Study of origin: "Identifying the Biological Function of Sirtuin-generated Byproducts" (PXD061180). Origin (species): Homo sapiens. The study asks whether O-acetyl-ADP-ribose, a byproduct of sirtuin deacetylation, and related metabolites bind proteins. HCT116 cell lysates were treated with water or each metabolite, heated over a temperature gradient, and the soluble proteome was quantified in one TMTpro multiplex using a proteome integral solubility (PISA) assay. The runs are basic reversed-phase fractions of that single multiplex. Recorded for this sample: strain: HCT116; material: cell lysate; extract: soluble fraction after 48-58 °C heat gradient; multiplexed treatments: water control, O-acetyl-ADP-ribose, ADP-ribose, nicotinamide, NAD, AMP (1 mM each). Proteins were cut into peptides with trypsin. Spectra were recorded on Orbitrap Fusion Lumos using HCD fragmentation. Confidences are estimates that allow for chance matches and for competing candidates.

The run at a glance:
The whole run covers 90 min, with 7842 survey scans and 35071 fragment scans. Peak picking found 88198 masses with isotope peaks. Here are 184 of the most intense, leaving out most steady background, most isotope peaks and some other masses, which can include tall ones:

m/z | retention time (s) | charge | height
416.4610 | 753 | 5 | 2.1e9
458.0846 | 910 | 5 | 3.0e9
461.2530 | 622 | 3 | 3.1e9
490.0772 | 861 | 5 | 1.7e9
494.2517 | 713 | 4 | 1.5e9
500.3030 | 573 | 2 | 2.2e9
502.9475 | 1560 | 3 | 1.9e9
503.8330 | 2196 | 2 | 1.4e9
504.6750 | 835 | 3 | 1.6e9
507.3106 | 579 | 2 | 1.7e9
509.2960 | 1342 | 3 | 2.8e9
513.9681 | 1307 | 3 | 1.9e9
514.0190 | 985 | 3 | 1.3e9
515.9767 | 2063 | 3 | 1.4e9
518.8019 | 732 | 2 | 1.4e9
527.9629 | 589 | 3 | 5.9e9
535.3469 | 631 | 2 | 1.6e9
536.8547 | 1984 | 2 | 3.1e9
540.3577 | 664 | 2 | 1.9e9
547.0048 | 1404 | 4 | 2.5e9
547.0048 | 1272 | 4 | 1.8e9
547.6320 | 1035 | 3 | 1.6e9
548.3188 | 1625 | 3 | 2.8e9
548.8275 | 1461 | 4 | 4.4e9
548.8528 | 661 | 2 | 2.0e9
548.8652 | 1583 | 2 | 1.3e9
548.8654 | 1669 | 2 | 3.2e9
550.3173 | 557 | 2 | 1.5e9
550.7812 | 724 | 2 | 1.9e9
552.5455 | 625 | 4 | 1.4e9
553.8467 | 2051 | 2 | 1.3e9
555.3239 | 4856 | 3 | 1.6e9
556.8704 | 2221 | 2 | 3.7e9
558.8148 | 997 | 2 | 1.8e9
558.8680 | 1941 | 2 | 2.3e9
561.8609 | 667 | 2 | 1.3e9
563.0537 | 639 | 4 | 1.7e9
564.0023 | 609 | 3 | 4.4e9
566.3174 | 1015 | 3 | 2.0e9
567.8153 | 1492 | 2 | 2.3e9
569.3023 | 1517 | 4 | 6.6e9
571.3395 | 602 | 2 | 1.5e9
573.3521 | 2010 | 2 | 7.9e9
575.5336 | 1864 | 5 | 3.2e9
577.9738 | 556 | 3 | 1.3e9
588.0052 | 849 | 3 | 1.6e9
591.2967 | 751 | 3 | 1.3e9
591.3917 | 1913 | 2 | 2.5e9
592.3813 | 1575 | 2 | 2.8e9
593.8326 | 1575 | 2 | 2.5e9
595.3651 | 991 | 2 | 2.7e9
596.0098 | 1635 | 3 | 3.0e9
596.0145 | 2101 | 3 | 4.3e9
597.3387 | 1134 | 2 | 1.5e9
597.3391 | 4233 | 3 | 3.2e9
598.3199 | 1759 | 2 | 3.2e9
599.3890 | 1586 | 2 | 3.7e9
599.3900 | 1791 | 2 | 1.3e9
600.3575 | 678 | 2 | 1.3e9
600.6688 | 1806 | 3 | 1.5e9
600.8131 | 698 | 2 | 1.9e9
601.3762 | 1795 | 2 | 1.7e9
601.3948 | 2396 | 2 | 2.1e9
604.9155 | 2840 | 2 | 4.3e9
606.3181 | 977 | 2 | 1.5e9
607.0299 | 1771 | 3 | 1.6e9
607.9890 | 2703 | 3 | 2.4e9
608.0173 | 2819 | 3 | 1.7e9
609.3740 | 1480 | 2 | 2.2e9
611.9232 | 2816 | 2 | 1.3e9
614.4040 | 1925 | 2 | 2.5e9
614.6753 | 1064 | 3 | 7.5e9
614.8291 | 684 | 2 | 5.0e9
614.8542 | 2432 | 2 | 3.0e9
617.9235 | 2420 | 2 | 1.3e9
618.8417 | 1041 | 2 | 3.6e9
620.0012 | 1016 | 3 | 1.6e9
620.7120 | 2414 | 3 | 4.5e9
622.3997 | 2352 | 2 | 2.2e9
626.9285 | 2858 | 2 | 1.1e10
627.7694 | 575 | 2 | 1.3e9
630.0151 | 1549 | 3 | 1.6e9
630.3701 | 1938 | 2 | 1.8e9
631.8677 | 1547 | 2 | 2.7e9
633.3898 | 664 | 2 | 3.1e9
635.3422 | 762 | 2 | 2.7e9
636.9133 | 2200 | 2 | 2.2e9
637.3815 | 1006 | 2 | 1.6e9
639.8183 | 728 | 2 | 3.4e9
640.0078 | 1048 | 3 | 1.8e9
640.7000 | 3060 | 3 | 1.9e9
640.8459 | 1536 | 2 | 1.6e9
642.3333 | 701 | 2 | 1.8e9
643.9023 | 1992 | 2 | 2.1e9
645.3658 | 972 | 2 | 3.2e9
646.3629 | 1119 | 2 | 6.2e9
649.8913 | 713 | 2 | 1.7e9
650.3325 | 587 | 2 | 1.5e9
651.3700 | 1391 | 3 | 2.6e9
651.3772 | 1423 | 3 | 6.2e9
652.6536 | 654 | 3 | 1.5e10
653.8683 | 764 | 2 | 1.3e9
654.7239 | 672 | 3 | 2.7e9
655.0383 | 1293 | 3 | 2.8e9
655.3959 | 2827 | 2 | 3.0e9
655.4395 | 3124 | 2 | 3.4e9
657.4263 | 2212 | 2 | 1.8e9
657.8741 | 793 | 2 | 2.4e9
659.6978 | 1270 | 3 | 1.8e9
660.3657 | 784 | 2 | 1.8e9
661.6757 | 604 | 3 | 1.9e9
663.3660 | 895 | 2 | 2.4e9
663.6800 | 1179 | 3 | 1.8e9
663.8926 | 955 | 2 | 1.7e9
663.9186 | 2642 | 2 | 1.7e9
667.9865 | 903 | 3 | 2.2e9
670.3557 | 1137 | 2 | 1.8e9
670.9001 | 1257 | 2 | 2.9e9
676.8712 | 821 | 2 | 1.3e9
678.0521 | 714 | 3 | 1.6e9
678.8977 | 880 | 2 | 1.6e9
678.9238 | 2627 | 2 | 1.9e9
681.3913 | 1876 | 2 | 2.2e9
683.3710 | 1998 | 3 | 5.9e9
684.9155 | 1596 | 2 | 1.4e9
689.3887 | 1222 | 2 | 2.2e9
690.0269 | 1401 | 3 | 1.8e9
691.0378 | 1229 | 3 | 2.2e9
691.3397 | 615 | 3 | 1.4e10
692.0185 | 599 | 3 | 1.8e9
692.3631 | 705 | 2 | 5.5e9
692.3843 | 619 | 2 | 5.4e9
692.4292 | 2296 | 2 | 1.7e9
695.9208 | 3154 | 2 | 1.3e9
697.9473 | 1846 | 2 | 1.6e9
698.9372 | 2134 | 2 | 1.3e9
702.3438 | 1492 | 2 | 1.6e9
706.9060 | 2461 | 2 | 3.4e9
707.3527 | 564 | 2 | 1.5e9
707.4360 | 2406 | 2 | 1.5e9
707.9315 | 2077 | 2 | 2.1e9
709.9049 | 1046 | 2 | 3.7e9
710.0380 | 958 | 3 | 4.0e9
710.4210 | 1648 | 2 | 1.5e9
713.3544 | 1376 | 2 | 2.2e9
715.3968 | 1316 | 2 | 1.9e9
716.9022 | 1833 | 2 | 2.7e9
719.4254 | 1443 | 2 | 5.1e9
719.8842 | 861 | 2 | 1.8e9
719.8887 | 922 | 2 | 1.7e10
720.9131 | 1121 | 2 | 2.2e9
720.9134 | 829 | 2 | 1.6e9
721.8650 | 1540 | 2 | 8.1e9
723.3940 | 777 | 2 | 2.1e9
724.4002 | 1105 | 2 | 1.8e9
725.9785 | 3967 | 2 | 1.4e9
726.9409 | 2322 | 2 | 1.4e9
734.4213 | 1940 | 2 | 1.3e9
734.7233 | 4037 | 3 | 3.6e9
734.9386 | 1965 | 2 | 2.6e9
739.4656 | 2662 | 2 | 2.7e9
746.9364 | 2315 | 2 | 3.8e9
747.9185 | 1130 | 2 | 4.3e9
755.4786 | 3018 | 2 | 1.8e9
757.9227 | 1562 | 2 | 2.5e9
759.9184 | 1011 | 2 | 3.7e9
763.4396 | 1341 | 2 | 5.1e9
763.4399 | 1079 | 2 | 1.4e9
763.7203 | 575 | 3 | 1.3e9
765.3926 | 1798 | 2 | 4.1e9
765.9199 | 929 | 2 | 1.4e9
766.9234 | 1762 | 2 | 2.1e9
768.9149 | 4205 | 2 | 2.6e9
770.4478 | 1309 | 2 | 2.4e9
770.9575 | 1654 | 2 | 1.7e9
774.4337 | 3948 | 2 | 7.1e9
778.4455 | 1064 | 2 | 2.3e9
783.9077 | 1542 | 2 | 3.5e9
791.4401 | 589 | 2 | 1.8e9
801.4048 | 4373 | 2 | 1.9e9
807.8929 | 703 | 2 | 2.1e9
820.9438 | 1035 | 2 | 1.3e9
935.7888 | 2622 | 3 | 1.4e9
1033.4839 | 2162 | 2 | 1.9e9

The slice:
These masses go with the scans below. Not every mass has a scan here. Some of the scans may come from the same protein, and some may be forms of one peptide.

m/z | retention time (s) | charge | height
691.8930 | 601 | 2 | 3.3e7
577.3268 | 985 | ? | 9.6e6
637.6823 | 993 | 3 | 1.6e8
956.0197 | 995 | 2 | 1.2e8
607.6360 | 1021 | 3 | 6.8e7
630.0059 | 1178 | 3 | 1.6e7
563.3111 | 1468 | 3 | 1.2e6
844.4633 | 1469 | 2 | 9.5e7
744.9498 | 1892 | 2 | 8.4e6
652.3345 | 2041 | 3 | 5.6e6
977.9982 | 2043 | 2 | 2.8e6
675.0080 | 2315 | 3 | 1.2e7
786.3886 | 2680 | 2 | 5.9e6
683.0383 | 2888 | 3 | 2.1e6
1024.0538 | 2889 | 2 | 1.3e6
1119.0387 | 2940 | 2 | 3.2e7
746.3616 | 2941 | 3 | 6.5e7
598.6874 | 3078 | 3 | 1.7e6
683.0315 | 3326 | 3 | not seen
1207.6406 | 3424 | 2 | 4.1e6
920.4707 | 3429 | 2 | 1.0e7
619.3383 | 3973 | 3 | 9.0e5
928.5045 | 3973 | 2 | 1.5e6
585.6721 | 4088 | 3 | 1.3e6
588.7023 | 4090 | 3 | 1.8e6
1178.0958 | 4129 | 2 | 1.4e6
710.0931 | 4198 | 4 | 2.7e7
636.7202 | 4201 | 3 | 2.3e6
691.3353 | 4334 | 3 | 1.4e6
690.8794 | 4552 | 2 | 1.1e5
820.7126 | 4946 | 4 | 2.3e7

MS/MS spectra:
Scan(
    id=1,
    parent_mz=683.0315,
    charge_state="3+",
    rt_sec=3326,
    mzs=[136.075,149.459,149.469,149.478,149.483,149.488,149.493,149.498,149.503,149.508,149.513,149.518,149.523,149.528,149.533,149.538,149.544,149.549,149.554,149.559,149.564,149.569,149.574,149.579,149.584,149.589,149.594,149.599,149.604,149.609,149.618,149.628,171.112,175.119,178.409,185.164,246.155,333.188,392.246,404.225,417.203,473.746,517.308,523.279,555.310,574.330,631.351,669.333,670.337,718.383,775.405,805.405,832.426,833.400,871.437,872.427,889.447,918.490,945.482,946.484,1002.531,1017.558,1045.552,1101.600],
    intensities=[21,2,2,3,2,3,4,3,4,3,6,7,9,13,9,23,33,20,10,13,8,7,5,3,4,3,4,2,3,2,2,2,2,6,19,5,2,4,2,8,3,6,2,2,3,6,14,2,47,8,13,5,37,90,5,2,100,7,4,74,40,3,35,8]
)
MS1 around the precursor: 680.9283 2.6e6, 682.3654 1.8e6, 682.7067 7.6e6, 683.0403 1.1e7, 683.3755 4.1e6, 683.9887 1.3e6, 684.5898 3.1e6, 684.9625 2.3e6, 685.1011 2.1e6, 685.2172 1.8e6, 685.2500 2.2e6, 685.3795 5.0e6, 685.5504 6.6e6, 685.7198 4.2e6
Sequences that fit:
1) [TMTpro]-SYDYLVIGGGSGGLASAR: 0.99
Source protein: Glutathione reductase, mitochondrial (GSR, P00390)
Fragment annotation: 175.119 y1 +R, 246.155 y2 +A, 333.188 y3 +S, 404.225 y4 +A, 517.308 y5 +L, 574.330 y6 +G, 631.351 y7 +G, 718.383 y8 +S, 775.405 y9 +G, 832.426 y10 +G, 889.447 y11 +G, 1002.531 y12 +I, 1101.600 y13 +V, 392.246 b1 +[TMTpro]-S, 555.310 b2 +Y, 670.337 b3 +D, 833.400 b4 +Y, 946.484 b5 +L, 1045.552 b6 +V, 871.437 y11-H2O, 872.427 y11-NH3, 805.405 a4, 918.490 a5, 1017.558 a6, 171.112 internal-IG, 136.075 imm. Y

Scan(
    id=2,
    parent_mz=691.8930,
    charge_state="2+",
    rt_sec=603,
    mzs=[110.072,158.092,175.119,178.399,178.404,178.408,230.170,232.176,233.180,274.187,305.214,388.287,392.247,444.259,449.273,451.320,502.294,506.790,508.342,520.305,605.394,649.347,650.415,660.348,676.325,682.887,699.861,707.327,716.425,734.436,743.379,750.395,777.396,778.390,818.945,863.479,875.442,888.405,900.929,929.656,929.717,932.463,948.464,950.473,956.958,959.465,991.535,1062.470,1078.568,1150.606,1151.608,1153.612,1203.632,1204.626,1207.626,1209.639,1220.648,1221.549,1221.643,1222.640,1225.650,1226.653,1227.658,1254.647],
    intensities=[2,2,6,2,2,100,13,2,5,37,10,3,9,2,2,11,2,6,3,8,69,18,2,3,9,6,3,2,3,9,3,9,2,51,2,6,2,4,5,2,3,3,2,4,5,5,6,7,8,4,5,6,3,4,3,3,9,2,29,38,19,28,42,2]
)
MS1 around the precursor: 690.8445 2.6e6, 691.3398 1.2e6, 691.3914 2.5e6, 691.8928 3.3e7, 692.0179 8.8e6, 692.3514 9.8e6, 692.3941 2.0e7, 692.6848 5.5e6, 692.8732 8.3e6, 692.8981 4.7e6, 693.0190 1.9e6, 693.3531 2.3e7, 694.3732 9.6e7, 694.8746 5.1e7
Sequences that fit:
1) [TMTpro]-SQEEPGK[TMTpro]: 0.99
Source protein: Forkhead box protein K1 (FOXK1, P85037) (or a close relative)
Fragment annotation: 451.320 y1 +K[TMTpro], 508.342 y2 +G, 605.394 y3 +P, 734.436 y4 +E, 863.479 y5 +E, 991.535 y6 +Q, 392.247 b1 +[TMTpro]-S, 520.305 b2 +Q, 649.347 b3 +E, 778.390 b4 +E, 875.442 b5 +P, 932.463 b6 +G, 716.425 y4-H2O, 502.294 b2-H2O, 750.395 a4, 682.887 precursor-H2O^2+, 305.214 cleaved tag

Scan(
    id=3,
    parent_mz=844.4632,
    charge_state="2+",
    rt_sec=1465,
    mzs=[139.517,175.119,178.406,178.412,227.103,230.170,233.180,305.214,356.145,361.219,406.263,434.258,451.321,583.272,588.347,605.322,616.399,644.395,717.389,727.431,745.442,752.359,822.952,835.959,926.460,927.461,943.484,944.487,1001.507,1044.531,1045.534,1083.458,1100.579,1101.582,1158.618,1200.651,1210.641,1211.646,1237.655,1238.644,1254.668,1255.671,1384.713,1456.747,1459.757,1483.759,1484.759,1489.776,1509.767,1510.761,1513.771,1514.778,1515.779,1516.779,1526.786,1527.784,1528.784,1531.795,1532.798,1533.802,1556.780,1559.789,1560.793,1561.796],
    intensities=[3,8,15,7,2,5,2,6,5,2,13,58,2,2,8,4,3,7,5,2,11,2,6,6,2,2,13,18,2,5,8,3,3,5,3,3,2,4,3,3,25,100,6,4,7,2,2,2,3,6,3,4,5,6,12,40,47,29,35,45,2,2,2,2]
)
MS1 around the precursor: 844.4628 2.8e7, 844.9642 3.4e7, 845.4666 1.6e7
Sequences that fit:
1) [TMTpro]-EPLTPEEVQSVR: 0.99
Source protein: Anamorsin (CIAPIN1, Q6FI81)
Fragment annotation: 175.119 y1 +R, 361.219 y3 +SV, 588.347 y5 +VQ, 717.389 y6 +E, 943.484 y8 +PE, 1044.531 y9 +T, 1254.668 y11 +PL, 434.258 b1 +[TMTpro]-E, 644.395 b3 +PL, 745.442 b4 +T, 1100.579 b7 +PEE, 926.460 y8-NH3, 727.431 b4-H2O, 406.263 a1, 616.399 a3, 356.145 internal-PEE, 583.272 internal-PEEVQ, 305.214 cleaved tag, 927.461 y8-NH3 isotope

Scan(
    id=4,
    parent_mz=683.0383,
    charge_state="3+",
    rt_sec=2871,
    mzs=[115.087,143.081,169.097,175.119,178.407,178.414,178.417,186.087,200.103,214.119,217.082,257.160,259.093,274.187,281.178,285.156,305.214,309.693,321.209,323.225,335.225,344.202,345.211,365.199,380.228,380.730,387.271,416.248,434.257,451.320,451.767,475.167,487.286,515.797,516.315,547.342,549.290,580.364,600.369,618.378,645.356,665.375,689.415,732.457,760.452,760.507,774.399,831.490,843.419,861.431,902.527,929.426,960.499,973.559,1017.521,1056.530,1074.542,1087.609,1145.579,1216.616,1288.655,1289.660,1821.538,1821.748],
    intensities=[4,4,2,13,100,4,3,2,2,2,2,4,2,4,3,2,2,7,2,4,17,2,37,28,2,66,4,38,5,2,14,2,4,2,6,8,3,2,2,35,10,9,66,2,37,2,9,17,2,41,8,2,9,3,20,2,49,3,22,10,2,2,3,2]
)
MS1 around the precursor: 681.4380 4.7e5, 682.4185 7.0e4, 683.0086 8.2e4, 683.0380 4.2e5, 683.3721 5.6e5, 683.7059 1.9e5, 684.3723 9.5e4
Sequences that fit:
1) [TMTpro]-ELAAAAAAGGVSEEELVR: 0.99
Source protein: Tumor necrosis factor alpha-induced protein 2 (TNFAIP2, Q03169)
Fragment annotation: 175.119 y1 +R, 274.187 y2 +V, 387.271 y3 +L, 516.315 y4 +E, 645.356 y5 +E, 774.399 y6 +E, 861.431 y7 +S, 960.499 y8 +V, 1017.521 y9 +G, 1074.542 y10 +G, 1145.579 y11 +A, 1216.616 y12 +A, 434.257 b1 +[TMTpro]-E, 547.342 b2 +L, 618.378 b3 +A, 689.415 b4 +A, 760.452 b5 +A, 831.490 b6 +A, 902.527 b7 +A, 973.559 b8 +A, 1087.609 b10 +GG, 257.160 y2-NH3, 843.419 y7-H2O, 1056.530 y10-H2O, 600.369 b3-H2O, 732.457 a5, 115.087 internal-AA-CO, 143.081 internal-AA, 186.087 internal-AGG, 200.103 internal-AAG, 214.119 internal-AAA, 217.082 internal-SE, 259.093 internal-EE, 285.156 internal-AAAA, 475.167 internal-SEEE, 305.214 cleaved tag

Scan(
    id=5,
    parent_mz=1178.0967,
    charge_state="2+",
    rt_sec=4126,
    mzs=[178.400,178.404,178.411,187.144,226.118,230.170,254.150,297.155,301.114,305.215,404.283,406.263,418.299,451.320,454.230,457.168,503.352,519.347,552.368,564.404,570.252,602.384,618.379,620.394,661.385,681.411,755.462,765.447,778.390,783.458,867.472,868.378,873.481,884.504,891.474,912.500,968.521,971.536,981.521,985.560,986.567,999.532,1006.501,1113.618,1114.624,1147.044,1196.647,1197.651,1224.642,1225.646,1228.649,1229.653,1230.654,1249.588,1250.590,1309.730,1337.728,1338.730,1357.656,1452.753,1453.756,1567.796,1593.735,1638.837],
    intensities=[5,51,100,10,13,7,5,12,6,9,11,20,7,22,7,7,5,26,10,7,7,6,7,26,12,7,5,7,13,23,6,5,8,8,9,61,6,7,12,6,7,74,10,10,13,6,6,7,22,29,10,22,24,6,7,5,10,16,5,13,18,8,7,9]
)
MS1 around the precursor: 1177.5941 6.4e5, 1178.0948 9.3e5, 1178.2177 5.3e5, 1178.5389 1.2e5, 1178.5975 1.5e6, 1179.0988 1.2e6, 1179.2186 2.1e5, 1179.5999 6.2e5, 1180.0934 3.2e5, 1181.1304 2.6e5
Sequences that fit: not identified

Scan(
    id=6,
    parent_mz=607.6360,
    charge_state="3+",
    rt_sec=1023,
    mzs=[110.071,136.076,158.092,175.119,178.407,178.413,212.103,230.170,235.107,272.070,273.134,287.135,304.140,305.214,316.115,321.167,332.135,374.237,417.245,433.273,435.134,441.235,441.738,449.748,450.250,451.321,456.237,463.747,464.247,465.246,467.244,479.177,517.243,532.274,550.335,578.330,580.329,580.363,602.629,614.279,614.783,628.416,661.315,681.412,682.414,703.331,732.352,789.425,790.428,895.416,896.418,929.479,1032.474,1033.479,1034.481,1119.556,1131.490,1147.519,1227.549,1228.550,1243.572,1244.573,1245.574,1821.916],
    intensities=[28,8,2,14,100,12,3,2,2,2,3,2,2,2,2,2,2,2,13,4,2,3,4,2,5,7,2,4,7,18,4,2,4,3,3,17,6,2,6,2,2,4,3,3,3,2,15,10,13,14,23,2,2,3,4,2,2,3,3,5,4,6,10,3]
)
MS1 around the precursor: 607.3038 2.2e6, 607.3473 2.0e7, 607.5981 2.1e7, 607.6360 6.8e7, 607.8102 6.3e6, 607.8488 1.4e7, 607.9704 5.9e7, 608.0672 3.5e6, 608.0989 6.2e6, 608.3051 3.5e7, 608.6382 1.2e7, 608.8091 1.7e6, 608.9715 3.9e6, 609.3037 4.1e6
Sequences that fit:
1) [TMTpro]-C[Carbamidomethyl]IPNHYAEDLER: 0.99
Source protein: Hypoxanthine-guanine phosphoribosyltransferase (HPRT1, P00492)
Fragment annotation: 175.119 y1 +R, 417.245 y3 +LE, 532.274 y4 +D, 661.315 y5 +E, 732.352 y6 +A, 895.416 y7 +Y, 1032.474 y8 +H, 1243.572 y10 +PN, 465.246 b1 +[TMTpro]-C[Carbamidomethyl], 578.330 b2 +I, 789.425 b4 +PN, 463.747 b5^2+ +H, 158.092 y1-NH3, 287.135 y2-NH3, 550.335 a2, 316.115 internal-AED, 479.177 internal-YAED, 110.071 imm. H, 136.076 imm. Y, 305.214 cleaved tag, 1244.573 y10 isotope

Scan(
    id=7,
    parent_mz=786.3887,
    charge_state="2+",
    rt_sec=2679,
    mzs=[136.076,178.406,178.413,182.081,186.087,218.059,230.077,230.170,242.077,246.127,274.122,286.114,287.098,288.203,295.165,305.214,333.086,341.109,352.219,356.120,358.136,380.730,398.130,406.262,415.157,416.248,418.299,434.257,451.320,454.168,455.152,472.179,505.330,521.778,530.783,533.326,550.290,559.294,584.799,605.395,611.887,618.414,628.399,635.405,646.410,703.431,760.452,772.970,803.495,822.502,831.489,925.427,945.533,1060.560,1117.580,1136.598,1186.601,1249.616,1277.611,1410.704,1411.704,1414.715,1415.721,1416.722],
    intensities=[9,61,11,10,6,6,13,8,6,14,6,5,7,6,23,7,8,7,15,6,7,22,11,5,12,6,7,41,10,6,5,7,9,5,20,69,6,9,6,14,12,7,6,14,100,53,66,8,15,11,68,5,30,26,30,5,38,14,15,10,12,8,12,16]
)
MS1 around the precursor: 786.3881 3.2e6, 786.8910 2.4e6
Sequences that fit:
1) [TMTpro]-EVLGGANDGC[Carbamidomethyl]LY: 0.99
Source protein: DDB1- and CUL4-associated factor 11 (DCAF11, Q8TEB1)
Fragment annotation: 182.081 y1 +Y, 295.165 y2 +L, 434.257 b1 +[TMTpro]-E, 533.326 b2 +V, 646.410 b3 +L, 703.431 b4 +G, 760.452 b5 +G, 831.489 b6 +A, 945.533 b7 +N, 1060.560 b8 +D, 1117.580 b9 +G, 1277.611 b10 +C[Carbamidomethyl], 628.399 b3-H2O, 406.262 a1, 505.330 a2, 618.414 a3, 803.495 a6, 1249.616 a10, 186.087 internal-AN, 218.059 internal-GC[Carbamidomethyl], 230.077 internal-ND, 246.127 internal-C[Carbamidomethyl]L-CO, 274.122 internal-C[Carbamidomethyl]L, 287.098 internal-NDG, 333.086 internal-DGC[Carbamidomethyl], 358.136 internal-GAND, 136.076 imm. Y, 305.214 cleaved tag

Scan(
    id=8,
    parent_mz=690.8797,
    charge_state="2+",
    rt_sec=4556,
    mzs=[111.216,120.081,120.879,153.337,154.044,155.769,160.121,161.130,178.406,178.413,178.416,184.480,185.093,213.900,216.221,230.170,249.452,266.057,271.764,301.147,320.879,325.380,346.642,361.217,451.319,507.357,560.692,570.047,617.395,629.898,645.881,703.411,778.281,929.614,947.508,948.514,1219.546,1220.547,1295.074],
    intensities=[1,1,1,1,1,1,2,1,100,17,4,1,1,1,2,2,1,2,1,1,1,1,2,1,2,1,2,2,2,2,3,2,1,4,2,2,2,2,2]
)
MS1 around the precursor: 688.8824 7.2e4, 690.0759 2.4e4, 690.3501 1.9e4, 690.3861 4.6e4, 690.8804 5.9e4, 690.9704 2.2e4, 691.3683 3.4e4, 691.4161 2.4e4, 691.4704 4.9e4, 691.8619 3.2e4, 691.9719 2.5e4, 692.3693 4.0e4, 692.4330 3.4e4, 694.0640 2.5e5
Sequences that fit: no reliable match

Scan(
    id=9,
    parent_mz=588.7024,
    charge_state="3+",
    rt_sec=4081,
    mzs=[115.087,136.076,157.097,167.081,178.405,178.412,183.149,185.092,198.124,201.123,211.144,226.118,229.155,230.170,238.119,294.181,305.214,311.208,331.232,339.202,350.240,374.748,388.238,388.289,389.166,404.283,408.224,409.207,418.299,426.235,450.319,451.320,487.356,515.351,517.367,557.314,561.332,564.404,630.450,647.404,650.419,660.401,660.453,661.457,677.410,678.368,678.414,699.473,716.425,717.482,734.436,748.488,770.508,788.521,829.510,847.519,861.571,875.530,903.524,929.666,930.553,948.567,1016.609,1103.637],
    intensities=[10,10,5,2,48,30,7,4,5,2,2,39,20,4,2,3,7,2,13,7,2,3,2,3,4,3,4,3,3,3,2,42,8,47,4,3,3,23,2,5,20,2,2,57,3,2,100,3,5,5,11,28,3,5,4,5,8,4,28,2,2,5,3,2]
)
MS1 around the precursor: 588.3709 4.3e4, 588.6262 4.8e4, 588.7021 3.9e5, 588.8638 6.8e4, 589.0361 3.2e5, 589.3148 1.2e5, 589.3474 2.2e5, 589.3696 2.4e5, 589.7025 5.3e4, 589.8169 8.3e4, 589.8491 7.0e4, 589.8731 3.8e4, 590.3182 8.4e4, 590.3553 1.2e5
Sequences that fit:
1) [TMTpro]-PLYPQISPLK[TMTpro]: 0.99
Source protein: Forkhead box protein K1 (FOXK1, P85037)
Fragment annotation: 451.320 y1 +K[TMTpro], 564.404 y2 +L, 661.457 y3 +P, 331.232 y3^2+, 748.488 y4 +S, 374.748 y4^2+, 861.571 y5 +I, 515.351 b2 +[TMTpro]-PL, 678.414 b3 +Y, 903.524 b5 +PQ, 1016.609 b6 +I, 1103.637 b7 +S, 660.401 b3-H2O, 487.356 a2, 650.419 a3, 875.530 a5, 157.097 internal-SP-CO, 167.081 internal-SP-H2O, 183.149 internal-PL-CO, 185.092 internal-SP, 198.124 internal-PQ-CO, 201.123 internal-IS, 211.144 internal-PL, 226.118 internal-PQ, 339.202 internal-PQI, 426.235 internal-PQIS, 136.076 imm. Y, 305.214 cleaved tag

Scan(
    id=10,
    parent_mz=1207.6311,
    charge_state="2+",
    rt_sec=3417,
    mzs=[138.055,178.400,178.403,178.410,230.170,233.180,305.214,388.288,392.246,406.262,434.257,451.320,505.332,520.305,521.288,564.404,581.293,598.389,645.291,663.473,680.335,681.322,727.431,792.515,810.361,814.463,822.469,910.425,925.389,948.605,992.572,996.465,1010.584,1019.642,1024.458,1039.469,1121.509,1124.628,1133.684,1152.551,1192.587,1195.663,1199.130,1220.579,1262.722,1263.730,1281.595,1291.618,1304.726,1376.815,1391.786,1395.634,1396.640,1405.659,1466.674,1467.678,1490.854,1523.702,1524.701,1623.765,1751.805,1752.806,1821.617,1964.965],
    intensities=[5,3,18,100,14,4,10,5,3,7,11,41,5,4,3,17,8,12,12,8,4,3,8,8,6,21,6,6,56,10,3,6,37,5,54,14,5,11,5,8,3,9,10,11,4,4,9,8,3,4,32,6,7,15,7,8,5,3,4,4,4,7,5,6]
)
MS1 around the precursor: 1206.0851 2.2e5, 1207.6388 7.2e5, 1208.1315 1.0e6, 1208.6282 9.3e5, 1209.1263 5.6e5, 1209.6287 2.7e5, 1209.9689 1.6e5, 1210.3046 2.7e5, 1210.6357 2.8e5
Sequences that fit:
1) [TMTpro]-TNC[Carbamidomethyl]TEELENAGVEVLK[TMTpro]: 0.90
Source protein: Glutathione reductase, mitochondrial (GSR, P00390)
Fragment annotation: 451.320 y1 +K[TMTpro], 564.404 y2 +L, 663.473 y3 +V, 792.515 y4 +E, 948.605 y6 +GV, 1019.642 y7 +A, 1133.684 y8 +N, 1262.722 y9 +E, 406.262 b1 +[TMTpro]-T, 520.305 b2 +N, 680.335 b3 +C[Carbamidomethyl], 910.425 b5 +TE, 1039.469 b6 +E, 1152.551 b7 +L, 1281.595 b8 +E, 1395.634 b9 +N, 1466.674 b10 +A, 1523.702 b11 +G, 1751.805 b13 +VE, 1199.130 precursor-NH3^2+, 305.214 cleaved tag, 1263.730 y9 isotope, 1396.640 b9 isotope, 1467.678 b10 isotope, 1524.701 b11 isotope, 1752.806 b13 isotope

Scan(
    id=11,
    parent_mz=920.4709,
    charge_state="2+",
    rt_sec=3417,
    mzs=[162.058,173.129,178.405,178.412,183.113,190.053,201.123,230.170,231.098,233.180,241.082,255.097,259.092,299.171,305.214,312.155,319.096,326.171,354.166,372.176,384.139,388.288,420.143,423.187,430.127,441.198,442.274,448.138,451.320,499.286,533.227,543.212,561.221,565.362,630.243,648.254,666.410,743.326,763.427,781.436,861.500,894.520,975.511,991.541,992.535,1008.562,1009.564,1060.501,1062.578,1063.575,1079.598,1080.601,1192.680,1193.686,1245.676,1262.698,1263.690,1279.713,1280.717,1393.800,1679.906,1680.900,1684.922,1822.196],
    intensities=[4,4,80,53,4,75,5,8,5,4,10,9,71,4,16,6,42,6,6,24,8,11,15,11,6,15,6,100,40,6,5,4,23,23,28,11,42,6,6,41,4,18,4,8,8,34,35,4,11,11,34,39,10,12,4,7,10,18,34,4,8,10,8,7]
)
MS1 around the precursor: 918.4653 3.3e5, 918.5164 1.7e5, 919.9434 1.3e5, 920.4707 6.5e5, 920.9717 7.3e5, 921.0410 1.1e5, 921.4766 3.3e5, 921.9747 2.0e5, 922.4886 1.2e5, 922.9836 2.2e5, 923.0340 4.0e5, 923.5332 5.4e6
Sequences that fit:
1) [Acetyl]-M[Oxidation]EEISLANLDTNK[TMTpro]: 0.99
Source protein: Ataxin-7-like protein 3B (ATXN7L3B, Q96GX2)
Fragment annotation: 451.320 y1 +K[TMTpro], 565.362 y2 +N, 666.410 y3 +T, 781.436 y4 +D, 894.520 y5 +L, 1008.562 y6 +N, 1079.598 y7 +A, 1192.680 y8 +L, 1279.713 y9 +S, 190.053 b1 +[Acetyl]-M[Oxidation], 319.096 b2 +E, 448.138 b3 +E, 561.221 b4 +I, 648.254 b5 +S, 763.427 y4-H2O, 991.541 y6-NH3, 1062.578 y7-NH3, 1262.698 y9-NH3, 255.097 b2-CH4SO, 384.139 b3-CH4SO, 430.127 b3-H2O, 543.212 b4-H2O, 630.243 b5-H2O, 743.326 b6-H2O, 162.058 a1, 420.143 a3, 533.227 a4, 173.129 internal-IS-CO, 183.113 internal-IS-H2O, 201.123 internal-IS, 231.098 internal-EE-CO, 241.082 internal-EE-H2O, 259.092 internal-EE, 299.171 internal-LAN, 354.166 internal-EEI-H2O, 372.176 internal-EEI, 305.214 cleaved tag, 1009.564 y6 isotope, 1063.575 y7-NH3 isotope, 1080.601 y7 isotope, 1193.686 y8 isotope

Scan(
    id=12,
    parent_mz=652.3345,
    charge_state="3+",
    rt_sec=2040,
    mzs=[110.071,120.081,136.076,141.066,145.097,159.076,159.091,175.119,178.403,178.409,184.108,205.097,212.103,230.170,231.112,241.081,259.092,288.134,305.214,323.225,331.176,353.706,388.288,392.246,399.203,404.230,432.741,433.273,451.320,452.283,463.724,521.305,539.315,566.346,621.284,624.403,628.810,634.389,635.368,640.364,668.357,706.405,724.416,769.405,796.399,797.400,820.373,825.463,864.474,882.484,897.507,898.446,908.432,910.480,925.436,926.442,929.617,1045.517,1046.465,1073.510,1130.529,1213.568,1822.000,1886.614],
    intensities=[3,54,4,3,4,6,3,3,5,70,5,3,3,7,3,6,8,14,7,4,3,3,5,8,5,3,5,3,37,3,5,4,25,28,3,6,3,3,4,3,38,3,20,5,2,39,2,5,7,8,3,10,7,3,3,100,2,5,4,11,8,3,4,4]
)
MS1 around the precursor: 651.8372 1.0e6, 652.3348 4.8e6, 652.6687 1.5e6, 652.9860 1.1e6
Sequences that fit:
1) [TMTpro]-SFEEEFGTASDK[TMTpro]: 0.99
Source protein: Crooked neck-like protein 1 (CRNKL1, Q9BZJ0)
Fragment annotation: 451.320 y1 +K[TMTpro], 566.346 y2 +D, 724.416 y4 +AS, 825.463 y5 +T, 882.484 y6 +G, 392.246 b1 +[TMTpro]-S, 539.315 b2 +F, 668.357 b3 +E, 797.400 b4 +E, 926.442 b5 +E, 1073.510 b6 +F, 1130.529 b7 +G, 635.368 y3-H2O, 706.405 y4-H2O, 353.706 y4-H2O^2+, 404.230 y5-H2O^2+, 864.474 y6-H2O, 432.741 y6-H2O^2+, 521.305 b2-H2O, 908.432 b5-H2O, 1213.568 b8-H2O, 640.364 a3, 769.405 a4, 898.446 a5, 1045.517 a6, 141.066 internal-GT-H2O, 159.076 internal-GT, 205.097 internal-FG, 241.081 internal-EE-H2O, 259.092 internal-EE, 120.081 imm. F, 305.214 cleaved tag

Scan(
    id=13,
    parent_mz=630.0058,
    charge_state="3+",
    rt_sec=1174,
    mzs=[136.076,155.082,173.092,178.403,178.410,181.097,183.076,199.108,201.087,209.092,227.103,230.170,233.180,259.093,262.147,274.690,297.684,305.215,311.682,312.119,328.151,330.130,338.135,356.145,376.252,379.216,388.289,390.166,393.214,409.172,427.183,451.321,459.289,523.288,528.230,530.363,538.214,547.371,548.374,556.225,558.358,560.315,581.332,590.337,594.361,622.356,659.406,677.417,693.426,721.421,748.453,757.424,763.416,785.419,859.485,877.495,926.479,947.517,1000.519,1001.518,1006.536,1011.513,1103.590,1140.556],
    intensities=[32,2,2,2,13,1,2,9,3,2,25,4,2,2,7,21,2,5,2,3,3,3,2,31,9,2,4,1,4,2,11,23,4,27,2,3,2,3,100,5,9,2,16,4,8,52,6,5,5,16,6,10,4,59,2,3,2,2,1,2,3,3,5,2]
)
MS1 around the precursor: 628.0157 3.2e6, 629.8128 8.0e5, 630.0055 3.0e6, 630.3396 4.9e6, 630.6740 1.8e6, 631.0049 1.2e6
Sequences that fit: unknown

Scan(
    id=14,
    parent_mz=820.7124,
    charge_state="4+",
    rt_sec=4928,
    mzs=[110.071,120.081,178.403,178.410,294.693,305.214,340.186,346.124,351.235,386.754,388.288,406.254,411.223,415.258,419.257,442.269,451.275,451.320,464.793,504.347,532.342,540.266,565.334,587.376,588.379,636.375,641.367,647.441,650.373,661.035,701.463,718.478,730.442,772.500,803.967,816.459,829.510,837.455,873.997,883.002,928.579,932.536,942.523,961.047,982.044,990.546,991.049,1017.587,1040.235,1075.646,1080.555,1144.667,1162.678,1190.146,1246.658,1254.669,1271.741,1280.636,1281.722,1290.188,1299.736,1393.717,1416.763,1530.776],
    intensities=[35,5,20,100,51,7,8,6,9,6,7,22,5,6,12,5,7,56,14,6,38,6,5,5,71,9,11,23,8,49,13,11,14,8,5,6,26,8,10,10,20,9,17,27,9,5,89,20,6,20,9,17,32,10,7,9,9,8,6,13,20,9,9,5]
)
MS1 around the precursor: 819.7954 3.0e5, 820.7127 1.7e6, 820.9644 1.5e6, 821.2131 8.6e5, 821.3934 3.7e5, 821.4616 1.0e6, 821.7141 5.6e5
Sequences that fit:
1) [TMTpro]-NIPTVVFSHPPIGTVGLTEDEAIHK[TMTpro]: 0.99
Source protein: Glutathione reductase, mitochondrial (GSR, P00390)
Fragment annotation: 451.320 y1 +K[TMTpro], 588.379 y2 +H, 294.693 y2^2+, 701.463 y3 +I, 351.235 y3^2+, 772.500 y4 +A, 386.754 y4^2+, 451.275 y5^2+ +E, 1246.658 y8 +TED, 1416.763 y10 +GL, 837.455 y13^2+ +GTV, 942.523 y15^2+ +PI, 991.049 y16^2+ +P, 661.035 y16^3+, 419.257 b1 +[TMTpro]-N, 532.342 b2 +I, 730.442 b4 +PT, 829.510 b5 +V, 928.579 b6 +V, 1075.646 b7 +F, 1162.678 b8 +S, 1299.736 b9 +H, 650.373 b9^2+, 803.967 b12^2+ +PPI, 883.002 b14^2+ +GT, 932.536 b15^2+ +V, 961.047 b16^2+ +G, 1017.587 b17^2+ +L, 1190.146 b20^2+ +TED, 1254.669 b21^2+ +E, 1290.188 b22^2+ +A, 442.269 y5-H2O^2+, 982.044 y16-H2O^2+, 1144.667 b8-H2O, 1281.722 b9-H2O, 641.367 b9-H2O^2+, 873.997 b14-H2O^2+, 504.347 a2, 1271.741 a9, 816.459 precursor-NH3^4+, 346.124 internal-TED, 565.334 internal-PPIGTV, 110.071 imm. H, 120.081 imm. F, 305.214 cleaved tag

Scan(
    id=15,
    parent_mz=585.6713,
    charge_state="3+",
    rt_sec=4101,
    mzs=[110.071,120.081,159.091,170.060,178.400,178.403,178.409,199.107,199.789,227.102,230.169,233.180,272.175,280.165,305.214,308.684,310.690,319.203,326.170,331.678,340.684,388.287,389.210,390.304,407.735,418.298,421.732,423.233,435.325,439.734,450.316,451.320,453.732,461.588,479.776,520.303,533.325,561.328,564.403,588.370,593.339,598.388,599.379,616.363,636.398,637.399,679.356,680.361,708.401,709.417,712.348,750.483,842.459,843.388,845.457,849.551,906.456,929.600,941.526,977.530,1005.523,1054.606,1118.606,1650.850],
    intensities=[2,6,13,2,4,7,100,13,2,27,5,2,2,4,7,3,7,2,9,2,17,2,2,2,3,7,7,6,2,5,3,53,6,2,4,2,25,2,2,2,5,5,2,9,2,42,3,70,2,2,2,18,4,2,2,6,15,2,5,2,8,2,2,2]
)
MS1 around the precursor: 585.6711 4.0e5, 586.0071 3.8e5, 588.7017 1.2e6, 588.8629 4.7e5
Sequences that fit:
1) [TMTpro]-LDM[Oxidation]PEVLWK[TMTpro]: 0.99
Source protein: Crooked neck-like protein 1 (CRNKL1, Q9BZJ0)
Fragment annotation: 451.320 y1 +K[TMTpro], 637.399 y2 +W, 319.203 y2^2+, 750.483 y3 +L, 849.551 y4 +V, 418.298 b1 +[TMTpro]-L, 533.325 b2 +D, 680.361 b3 +M[Oxidation], 906.456 b5 +PE, 1005.523 b6 +V, 1118.606 b7 +L, 310.690 y2-NH3^2+, 616.363 b3-CH4SO, 842.459 b5-CH4SO, 941.526 b6-CH4SO, 1054.606 b7-CH4SO, 390.304 a1, 977.530 a6, 199.107 internal-PE-CO, 227.102 internal-PE, 326.170 internal-PEV, 159.091 imm. W, 305.214 cleaved tag

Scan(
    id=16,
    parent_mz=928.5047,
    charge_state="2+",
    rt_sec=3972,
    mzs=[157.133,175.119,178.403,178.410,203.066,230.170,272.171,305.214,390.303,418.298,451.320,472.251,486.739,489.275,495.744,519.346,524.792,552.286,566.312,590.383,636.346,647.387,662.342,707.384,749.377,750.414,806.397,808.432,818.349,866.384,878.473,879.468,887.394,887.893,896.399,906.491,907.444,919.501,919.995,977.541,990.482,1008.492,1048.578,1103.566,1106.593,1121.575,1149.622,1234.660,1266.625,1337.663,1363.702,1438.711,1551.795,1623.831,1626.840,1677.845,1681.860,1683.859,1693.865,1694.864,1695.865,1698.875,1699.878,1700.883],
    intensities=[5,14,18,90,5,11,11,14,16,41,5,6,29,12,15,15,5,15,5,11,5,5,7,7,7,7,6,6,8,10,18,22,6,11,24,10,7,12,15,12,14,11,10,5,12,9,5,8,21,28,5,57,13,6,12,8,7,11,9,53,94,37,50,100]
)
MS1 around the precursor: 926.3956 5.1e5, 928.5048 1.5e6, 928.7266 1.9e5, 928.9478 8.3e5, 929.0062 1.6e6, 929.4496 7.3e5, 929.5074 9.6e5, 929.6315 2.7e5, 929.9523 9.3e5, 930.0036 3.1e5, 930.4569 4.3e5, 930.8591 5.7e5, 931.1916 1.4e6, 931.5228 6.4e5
Sequences that fit:
1) [TMTpro]-LTAC[Carbamidomethyl]QVATAFNLSR: 0.99
Source protein: Probable bifunctional dTTP/UTP pyrophosphatase/methyltransferase protein (ASMTL, O95671)
Fragment annotation: 175.119 y1 +R, 489.275 y4 +NLS, 636.346 y5 +F, 707.384 y6 +A, 808.432 y7 +T, 879.468 y8 +A, 1106.593 y10 +QV, 1266.625 y11 +C[Carbamidomethyl], 1337.663 y12 +A, 1438.711 y13 +T, 418.298 b1 +[TMTpro]-L, 519.346 b2 +T, 590.383 b3 +A, 750.414 b4 +C[Carbamidomethyl], 878.473 b5 +Q, 977.541 b6 +V, 1048.578 b7 +A, 1149.622 b8 +T, 472.251 y4-NH3, 390.303 a1, 919.501 precursor-H2O^2+, 919.995 precursor-NH3^2+, 305.214 cleaved tag

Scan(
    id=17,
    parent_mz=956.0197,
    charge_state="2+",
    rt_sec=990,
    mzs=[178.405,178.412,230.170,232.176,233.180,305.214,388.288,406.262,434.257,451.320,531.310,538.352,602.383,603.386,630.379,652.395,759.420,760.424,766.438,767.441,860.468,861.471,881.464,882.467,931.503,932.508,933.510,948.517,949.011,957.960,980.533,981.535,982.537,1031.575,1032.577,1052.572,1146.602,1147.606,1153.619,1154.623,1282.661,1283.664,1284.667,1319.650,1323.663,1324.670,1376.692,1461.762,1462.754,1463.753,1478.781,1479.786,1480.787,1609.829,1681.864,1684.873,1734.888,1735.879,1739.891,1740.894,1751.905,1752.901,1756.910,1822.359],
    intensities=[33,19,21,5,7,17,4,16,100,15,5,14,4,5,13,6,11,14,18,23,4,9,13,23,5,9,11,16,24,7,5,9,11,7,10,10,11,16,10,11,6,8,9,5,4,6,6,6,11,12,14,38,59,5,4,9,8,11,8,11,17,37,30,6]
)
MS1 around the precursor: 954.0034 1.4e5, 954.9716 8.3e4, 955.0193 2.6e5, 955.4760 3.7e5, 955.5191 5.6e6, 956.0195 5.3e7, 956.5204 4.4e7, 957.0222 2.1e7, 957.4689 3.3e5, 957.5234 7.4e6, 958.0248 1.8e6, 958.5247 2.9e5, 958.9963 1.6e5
Sequences that fit:
1) [TMTpro]-EPVETAVDNNSK[TMTpro]: 0.99
Source protein: Anamorsin (CIAPIN1, Q6FI81)
Fragment annotation: 451.320 y1 +K[TMTpro], 538.352 y2 +S, 652.395 y3 +N, 766.438 y4 +N, 881.464 y5 +D, 980.533 y6 +V, 434.257 b1 +[TMTpro]-E, 531.310 b2 +P, 630.379 b3 +V, 759.420 b4 +E, 860.468 b5 +T, 931.503 b6 +A, 406.262 a1, 602.383 a3, 305.214 cleaved tag

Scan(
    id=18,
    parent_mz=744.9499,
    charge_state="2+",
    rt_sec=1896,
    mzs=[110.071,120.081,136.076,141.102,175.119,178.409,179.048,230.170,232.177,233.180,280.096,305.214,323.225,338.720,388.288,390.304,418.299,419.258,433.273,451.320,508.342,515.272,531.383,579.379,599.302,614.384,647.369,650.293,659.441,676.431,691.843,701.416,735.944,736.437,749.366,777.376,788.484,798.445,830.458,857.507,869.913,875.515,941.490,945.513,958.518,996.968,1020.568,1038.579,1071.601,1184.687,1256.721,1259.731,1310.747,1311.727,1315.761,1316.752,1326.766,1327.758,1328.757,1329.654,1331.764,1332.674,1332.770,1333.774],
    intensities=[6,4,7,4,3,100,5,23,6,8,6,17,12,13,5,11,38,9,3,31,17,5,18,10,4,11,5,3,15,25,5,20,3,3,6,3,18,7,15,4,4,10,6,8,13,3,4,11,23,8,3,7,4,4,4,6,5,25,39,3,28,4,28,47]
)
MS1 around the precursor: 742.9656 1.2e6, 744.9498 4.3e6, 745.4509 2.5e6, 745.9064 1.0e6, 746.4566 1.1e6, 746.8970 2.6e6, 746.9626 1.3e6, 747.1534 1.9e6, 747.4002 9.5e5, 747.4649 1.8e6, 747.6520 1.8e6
Sequences that fit:
1) [TMTpro]-LLQESYK[TMTpro]: 0.99
Source protein: Kinetochore-associated protein 1 (KNTC1, P50748)
Fragment annotation: 451.320 y1 +K[TMTpro], 614.384 y2 +Y, 701.416 y3 +S, 830.458 y4 +E, 958.518 y5 +Q, 1071.601 y6 +L, 418.299 b1 +[TMTpro]-L, 531.383 b2 +L, 659.441 b3 +Q, 788.484 b4 +E, 875.515 b5 +S, 1038.579 b6 +Y, 941.490 y5-NH3, 857.507 b5-H2O, 1020.568 b6-H2O, 390.304 a1, 735.944 precursor-H2O^2+, 736.437 precursor-NH3^2+, 136.076 imm. Y, 305.214 cleaved tag

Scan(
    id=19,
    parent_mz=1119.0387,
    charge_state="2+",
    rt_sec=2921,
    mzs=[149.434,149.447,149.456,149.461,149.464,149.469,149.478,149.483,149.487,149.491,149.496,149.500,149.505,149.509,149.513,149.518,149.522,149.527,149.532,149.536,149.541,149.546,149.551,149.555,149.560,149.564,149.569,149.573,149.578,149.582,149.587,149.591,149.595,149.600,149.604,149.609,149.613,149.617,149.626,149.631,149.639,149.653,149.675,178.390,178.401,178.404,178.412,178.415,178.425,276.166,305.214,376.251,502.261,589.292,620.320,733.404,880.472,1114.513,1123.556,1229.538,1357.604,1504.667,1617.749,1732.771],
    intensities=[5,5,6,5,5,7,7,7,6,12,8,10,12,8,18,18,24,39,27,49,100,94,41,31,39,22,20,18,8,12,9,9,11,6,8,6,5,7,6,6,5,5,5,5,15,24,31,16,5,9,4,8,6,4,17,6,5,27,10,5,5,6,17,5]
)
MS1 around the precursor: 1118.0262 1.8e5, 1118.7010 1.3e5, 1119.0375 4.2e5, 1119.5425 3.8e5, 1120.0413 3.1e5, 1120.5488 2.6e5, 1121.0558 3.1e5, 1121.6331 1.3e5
Sequences that fit:
1) [TMTpro]-AEDLFQDAYYQSPETR: 0.90
Source protein: Probable bifunctional dTTP/UTP pyrophosphatase/methyltransferase protein (ASMTL, O95671)
Fragment annotation: 276.166 y2 +TR, 502.261 y4 +PE, 589.292 y5 +S, 1114.513 y9, 1229.538 y10 +D, 1357.604 y11 +Q, 1504.667 y12 +F, 1617.749 y13 +L, 1732.771 y14 +D, 376.251 b1 +[TMTpro]-A, 620.320 b3 +ED, 733.404 b4 +L, 880.472 b5 +F, 1123.556 b7 +QD, 305.214 cleaved tag

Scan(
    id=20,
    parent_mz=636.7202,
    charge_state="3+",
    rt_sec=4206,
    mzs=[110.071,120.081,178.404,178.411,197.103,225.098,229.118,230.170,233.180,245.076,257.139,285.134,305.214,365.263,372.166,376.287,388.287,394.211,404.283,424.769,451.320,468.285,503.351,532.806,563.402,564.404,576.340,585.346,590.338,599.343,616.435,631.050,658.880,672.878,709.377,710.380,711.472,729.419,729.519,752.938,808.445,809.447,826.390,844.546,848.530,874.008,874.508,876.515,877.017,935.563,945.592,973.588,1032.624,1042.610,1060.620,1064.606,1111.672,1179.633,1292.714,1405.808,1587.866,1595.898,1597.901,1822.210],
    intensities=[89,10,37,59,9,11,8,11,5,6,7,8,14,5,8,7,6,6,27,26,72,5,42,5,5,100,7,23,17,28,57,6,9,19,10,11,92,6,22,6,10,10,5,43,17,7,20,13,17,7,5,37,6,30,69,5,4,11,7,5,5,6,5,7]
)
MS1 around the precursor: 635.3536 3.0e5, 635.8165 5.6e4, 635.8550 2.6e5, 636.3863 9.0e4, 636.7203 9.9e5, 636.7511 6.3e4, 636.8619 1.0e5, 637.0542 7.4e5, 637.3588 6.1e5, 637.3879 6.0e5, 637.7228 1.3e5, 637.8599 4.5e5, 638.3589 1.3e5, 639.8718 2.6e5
Sequences that fit:
1) [TMTpro]-VVIIDESHFLK[TMTpro]: 0.99
Source protein: SWI/SNF-related matrix-associated actin-dependent regulator of chromatin subfamily A-like protein 1 (SMARCAL1, Q9NZC9)
Fragment annotation: 451.320 y1 +K[TMTpro], 564.404 y2 +L, 711.472 y3 +F, 848.530 y4 +H, 424.769 y4^2+, 935.563 y5 +S, 468.285 y5^2+, 1064.606 y6 +E, 532.806 y6^2+, 1179.633 y7 +D, 1292.714 y8 +I, 1405.808 y9 +I, 752.938 y10^2+ +V, 404.283 b1 +[TMTpro]-V, 503.351 b2 +V, 616.435 b3 +I, 729.519 b4 +I, 844.546 b5 +D, 973.588 b6 +E, 1060.620 b7 +S, 599.343 b8^2+ +H, 672.878 b9^2+ +F, 729.419 b10^2+ +L, 1042.610 b7-H2O, 590.338 b8-H2O^2+, 376.287 a1, 945.592 a6, 1032.624 a7, 631.050 precursor-NH3^3+, 197.103 internal-SH-CO, 225.098 internal-SH, 229.118 internal-ID, 245.076 internal-DE, 257.139 internal-HF-CO, 285.134 internal-HF, 372.166 internal-SHF, 110.071 imm. H, 120.081 imm. F, 305.214 cleaved tag

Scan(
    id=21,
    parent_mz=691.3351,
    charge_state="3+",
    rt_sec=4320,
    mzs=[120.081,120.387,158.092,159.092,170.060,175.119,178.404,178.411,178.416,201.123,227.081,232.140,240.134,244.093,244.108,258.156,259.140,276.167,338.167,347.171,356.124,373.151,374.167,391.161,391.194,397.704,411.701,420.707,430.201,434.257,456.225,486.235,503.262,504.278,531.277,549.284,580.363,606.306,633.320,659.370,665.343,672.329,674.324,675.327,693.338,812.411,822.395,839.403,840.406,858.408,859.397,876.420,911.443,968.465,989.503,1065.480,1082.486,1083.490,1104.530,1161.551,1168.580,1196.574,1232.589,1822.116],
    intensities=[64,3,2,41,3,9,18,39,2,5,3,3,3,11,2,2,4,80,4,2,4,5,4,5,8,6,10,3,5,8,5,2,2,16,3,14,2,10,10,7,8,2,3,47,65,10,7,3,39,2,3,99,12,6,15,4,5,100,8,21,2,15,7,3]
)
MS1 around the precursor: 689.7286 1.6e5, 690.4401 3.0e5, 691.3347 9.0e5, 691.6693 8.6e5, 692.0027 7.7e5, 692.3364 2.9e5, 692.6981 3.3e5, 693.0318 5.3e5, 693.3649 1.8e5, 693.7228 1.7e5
Sequences that fit:
1) [TMTpro]-EDGSFAGDIWGEIDTR: 0.99
Source protein: Geranylgeranyl transferase type-2 subunit beta (RABGGTB, P53611)
Fragment annotation: 175.119 y1 +R, 276.167 y2 +T, 391.194 y3 +D, 504.278 y4 +I, 633.320 y5 +E, 876.420 y7 +WG, 989.503 y8 +I, 1104.530 y9 +D, 1161.551 y10 +G, 1232.589 y11 +A, 434.257 b1 +[TMTpro]-E, 549.284 b2 +D, 606.306 b3 +G, 693.338 b4 +S, 840.406 b5 +F, 911.443 b6 +A, 968.465 b7 +G, 1083.490 b8 +D, 1196.574 b9 +I, 158.092 y1-NH3, 258.156 y2-H2O, 259.140 y2-NH3, 374.167 y3-NH3, 672.329 y6-H2O, 858.408 y7-H2O, 859.397 y7-NH3, 430.201 y7-NH3^2+, 531.277 b2-H2O, 675.327 b4-H2O, 822.395 b5-H2O, 1065.480 b8-H2O, 665.343 a4, 812.411 a5, 1168.580 a9, 244.093 internal-AGD, 244.108 internal-WG, 373.151 internal-WGE, 391.161 internal-FAGD, 486.235 internal-IWGE, 120.081 imm. F, 159.092 imm. W

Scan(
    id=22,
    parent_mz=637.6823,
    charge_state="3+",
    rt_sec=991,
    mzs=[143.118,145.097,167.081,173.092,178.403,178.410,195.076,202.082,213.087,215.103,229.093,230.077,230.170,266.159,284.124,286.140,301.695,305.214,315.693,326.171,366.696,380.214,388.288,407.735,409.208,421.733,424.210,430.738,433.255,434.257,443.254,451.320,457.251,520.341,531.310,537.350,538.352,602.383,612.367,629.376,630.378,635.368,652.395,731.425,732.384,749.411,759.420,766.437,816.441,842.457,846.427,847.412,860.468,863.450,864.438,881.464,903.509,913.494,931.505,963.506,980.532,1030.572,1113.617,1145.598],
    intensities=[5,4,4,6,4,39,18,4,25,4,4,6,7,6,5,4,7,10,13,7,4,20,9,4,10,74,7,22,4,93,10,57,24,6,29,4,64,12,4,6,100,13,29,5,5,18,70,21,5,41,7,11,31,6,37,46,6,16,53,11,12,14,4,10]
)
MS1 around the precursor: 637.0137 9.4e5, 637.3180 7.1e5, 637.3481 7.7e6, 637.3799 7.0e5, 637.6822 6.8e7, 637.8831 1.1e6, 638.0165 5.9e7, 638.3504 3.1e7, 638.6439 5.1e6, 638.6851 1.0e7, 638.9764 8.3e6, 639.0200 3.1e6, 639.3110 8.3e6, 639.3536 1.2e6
Same neutral mass as scan 17, in a different charge state and at about the same time. The peaks in common include scan 17's b5, b6, y1, y2, y3, y4, y5 and y6.
Sequences that fit:
1) [TMTpro]-EPVETAVDNNSK[TMTpro]: 0.99
Source protein: Anamorsin (CIAPIN1, Q6FI81)
Fragment annotation: 451.320 y1 +K[TMTpro], 538.352 y2 +S, 652.395 y3 +N, 766.437 y4 +N, 881.464 y5 +D, 980.532 y6 +V, 434.257 b1 +[TMTpro]-E, 531.310 b2 +P, 630.378 b3 +V, 759.420 b4 +E, 860.468 b5 +T, 931.505 b6 +A, 1030.572 b7 +V, 1145.598 b8 +D, 520.341 y2-H2O, 635.368 y3-NH3, 749.411 y4-NH3, 863.450 y5-H2O, 864.438 y5-NH3, 963.506 y6-NH3, 612.367 b3-H2O, 842.457 b5-H2O, 913.494 b6-H2O, 602.383 a3, 731.425 a4, 903.509 a6, 145.097 internal-TA-CO, 173.092 internal-TA, 202.082 internal-NS, 215.103 internal-VD, 229.093 internal-NN, 230.077 internal-DN, 286.140 internal-AVD, 326.171 internal-PVE, 305.214 cleaved tag

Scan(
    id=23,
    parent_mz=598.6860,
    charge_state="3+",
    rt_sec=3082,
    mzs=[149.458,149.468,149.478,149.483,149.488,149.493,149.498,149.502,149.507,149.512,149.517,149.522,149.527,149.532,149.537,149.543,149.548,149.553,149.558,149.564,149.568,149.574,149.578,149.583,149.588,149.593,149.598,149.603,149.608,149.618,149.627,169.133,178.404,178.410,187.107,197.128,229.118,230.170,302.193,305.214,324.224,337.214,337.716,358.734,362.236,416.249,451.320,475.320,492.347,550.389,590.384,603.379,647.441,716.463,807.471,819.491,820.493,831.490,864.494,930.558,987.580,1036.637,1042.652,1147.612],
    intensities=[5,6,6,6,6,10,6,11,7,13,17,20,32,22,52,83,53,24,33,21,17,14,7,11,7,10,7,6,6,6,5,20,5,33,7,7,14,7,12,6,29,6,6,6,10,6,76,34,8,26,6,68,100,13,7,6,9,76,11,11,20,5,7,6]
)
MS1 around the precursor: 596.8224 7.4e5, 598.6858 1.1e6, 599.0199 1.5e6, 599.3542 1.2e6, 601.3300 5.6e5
Sequences that fit:
1) [TMTpro]-GLQIDVGC[Carbamidomethyl]PVK[TMTpro]: 0.99
Source protein: Ubiquitin carboxyl-terminal hydrolase CYLD (CYLD, Q9NQC7)
Fragment annotation: 451.320 y1 +K[TMTpro], 550.389 y2 +V, 647.441 y3 +P, 324.224 y3^2+, 807.471 y4 +C[Carbamidomethyl], 864.494 y5 +G, 362.236 b1 +[TMTpro]-G, 475.320 b2 +L, 603.379 b3 +Q, 716.463 b4 +I, 831.490 b5 +D, 930.558 b6 +V, 987.580 b7 +G, 1147.612 b8 +C[Carbamidomethyl], 169.133 internal-PV-CO, 197.128 internal-PV, 229.118 internal-ID, 305.214 cleaved tag

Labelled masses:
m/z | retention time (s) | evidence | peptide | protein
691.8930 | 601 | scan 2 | [TMTpro]-SQEEPGK[TMTpro] | FOXK1 (or a close relative)
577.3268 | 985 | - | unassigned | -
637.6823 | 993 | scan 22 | [TMTpro]-EPVETAVDNNSK[TMTpro] | CIAPIN1
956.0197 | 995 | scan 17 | [TMTpro]-EPVETAVDNNSK[TMTpro] | CIAPIN1
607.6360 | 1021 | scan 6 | [TMTpro]-C[Carbamidomethyl]IPNHYAEDLER | HPRT1
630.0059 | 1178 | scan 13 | unassigned | -
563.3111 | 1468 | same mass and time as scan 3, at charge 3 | [TMTpro]-EPLTPEEVQSVR | CIAPIN1
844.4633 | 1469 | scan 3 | [TMTpro]-EPLTPEEVQSVR | CIAPIN1
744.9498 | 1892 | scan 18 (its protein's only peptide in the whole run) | [TMTpro]-LLQESYK[TMTpro] | KNTC1 (rests on one peptide)
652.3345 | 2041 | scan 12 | [TMTpro]-SFEEEFGTASDK[TMTpro] | CRNKL1
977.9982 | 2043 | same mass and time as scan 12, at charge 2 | [TMTpro]-SFEEEFGTASDK[TMTpro] | CRNKL1
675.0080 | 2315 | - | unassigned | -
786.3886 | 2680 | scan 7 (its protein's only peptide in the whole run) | [TMTpro]-EVLGGANDGC[Carbamidomethyl]LY | DCAF11 (rests on one peptide)
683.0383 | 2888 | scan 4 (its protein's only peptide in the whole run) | [TMTpro]-ELAAAAAAGGVSEEELVR | TNFAIP2 (rests on one peptide)
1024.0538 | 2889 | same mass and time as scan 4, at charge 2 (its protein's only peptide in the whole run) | [TMTpro]-ELAAAAAAGGVSEEELVR | TNFAIP2 (rests on one peptide)
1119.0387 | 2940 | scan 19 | [TMTpro]-AEDLFQDAYYQSPETR | ASMTL
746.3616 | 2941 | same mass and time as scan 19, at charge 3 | [TMTpro]-AEDLFQDAYYQSPETR | ASMTL
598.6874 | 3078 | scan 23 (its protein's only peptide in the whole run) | [TMTpro]-GLQIDVGC[Carbamidomethyl]PVK[TMTpro] | CYLD (rests on one peptide)
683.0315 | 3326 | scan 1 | [TMTpro]-SYDYLVIGGGSGGLASAR | GSR
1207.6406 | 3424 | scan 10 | [TMTpro]-TNC[Carbamidomethyl]TEELENAGVEVLK[TMTpro] | GSR
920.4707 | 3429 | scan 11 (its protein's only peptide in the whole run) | [Acetyl]-M[Oxidation]EEISLANLDTNK[TMTpro] | ATXN7L3B (rests on one peptide)
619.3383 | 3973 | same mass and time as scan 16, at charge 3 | [TMTpro]-LTAC[Carbamidomethyl]QVATAFNLSR | ASMTL
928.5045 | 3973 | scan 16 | [TMTpro]-LTAC[Carbamidomethyl]QVATAFNLSR | ASMTL
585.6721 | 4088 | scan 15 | [TMTpro]-LDM[Oxidation]PEVLWK[TMTpro] | CRNKL1
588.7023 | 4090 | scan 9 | [TMTpro]-PLYPQISPLK[TMTpro] | FOXK1
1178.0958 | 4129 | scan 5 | unassigned | -
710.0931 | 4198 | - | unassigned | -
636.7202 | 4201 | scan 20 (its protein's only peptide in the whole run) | [TMTpro]-VVIIDESHFLK[TMTpro] | SMARCAL1 (rests on one peptide)
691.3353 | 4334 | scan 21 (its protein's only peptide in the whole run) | [TMTpro]-EDGSFAGDIWGEIDTR | RABGGTB (rests on one peptide)
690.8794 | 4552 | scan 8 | unassigned | -
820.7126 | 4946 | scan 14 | [TMTpro]-NIPTVVFSHPPIGTVGLTEDEAIHK[TMTpro] | GSR

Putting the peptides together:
- Scans 1, 10 and 14: 3 peptides of Glutathione reductase, mitochondrial (GSR, P00390). These scans cover residues 64-81, 276-291 and 410-434 of its 522 residues.
- Scans 2 and 9: 2 peptides of Forkhead box protein K1 (FOXK1, P85037). These scans cover residues 217-226 and 369-375 of its 733 residues. 1 of the peptides could also come from a close relative.
- Scans 3, 17 and 22: 2 peptides of Anamorsin (CIAPIN1, Q6FI81). These scans cover residues 97-108 and 133-144 of its 312 residues.
- Scans 12 and 15: 2 peptides of Crooked neck-like protein 1 (CRNKL1, Q9BZJ0). These scans cover residues 672-680 and 760-771 of its 848 residues.
- Scans 16 and 19: 2 peptides of Probable bifunctional dTTP/UTP pyrophosphatase/methyltransferase protein (ASMTL, O95671). These scans cover residues 410-425 and 438-451 of its 621 residues.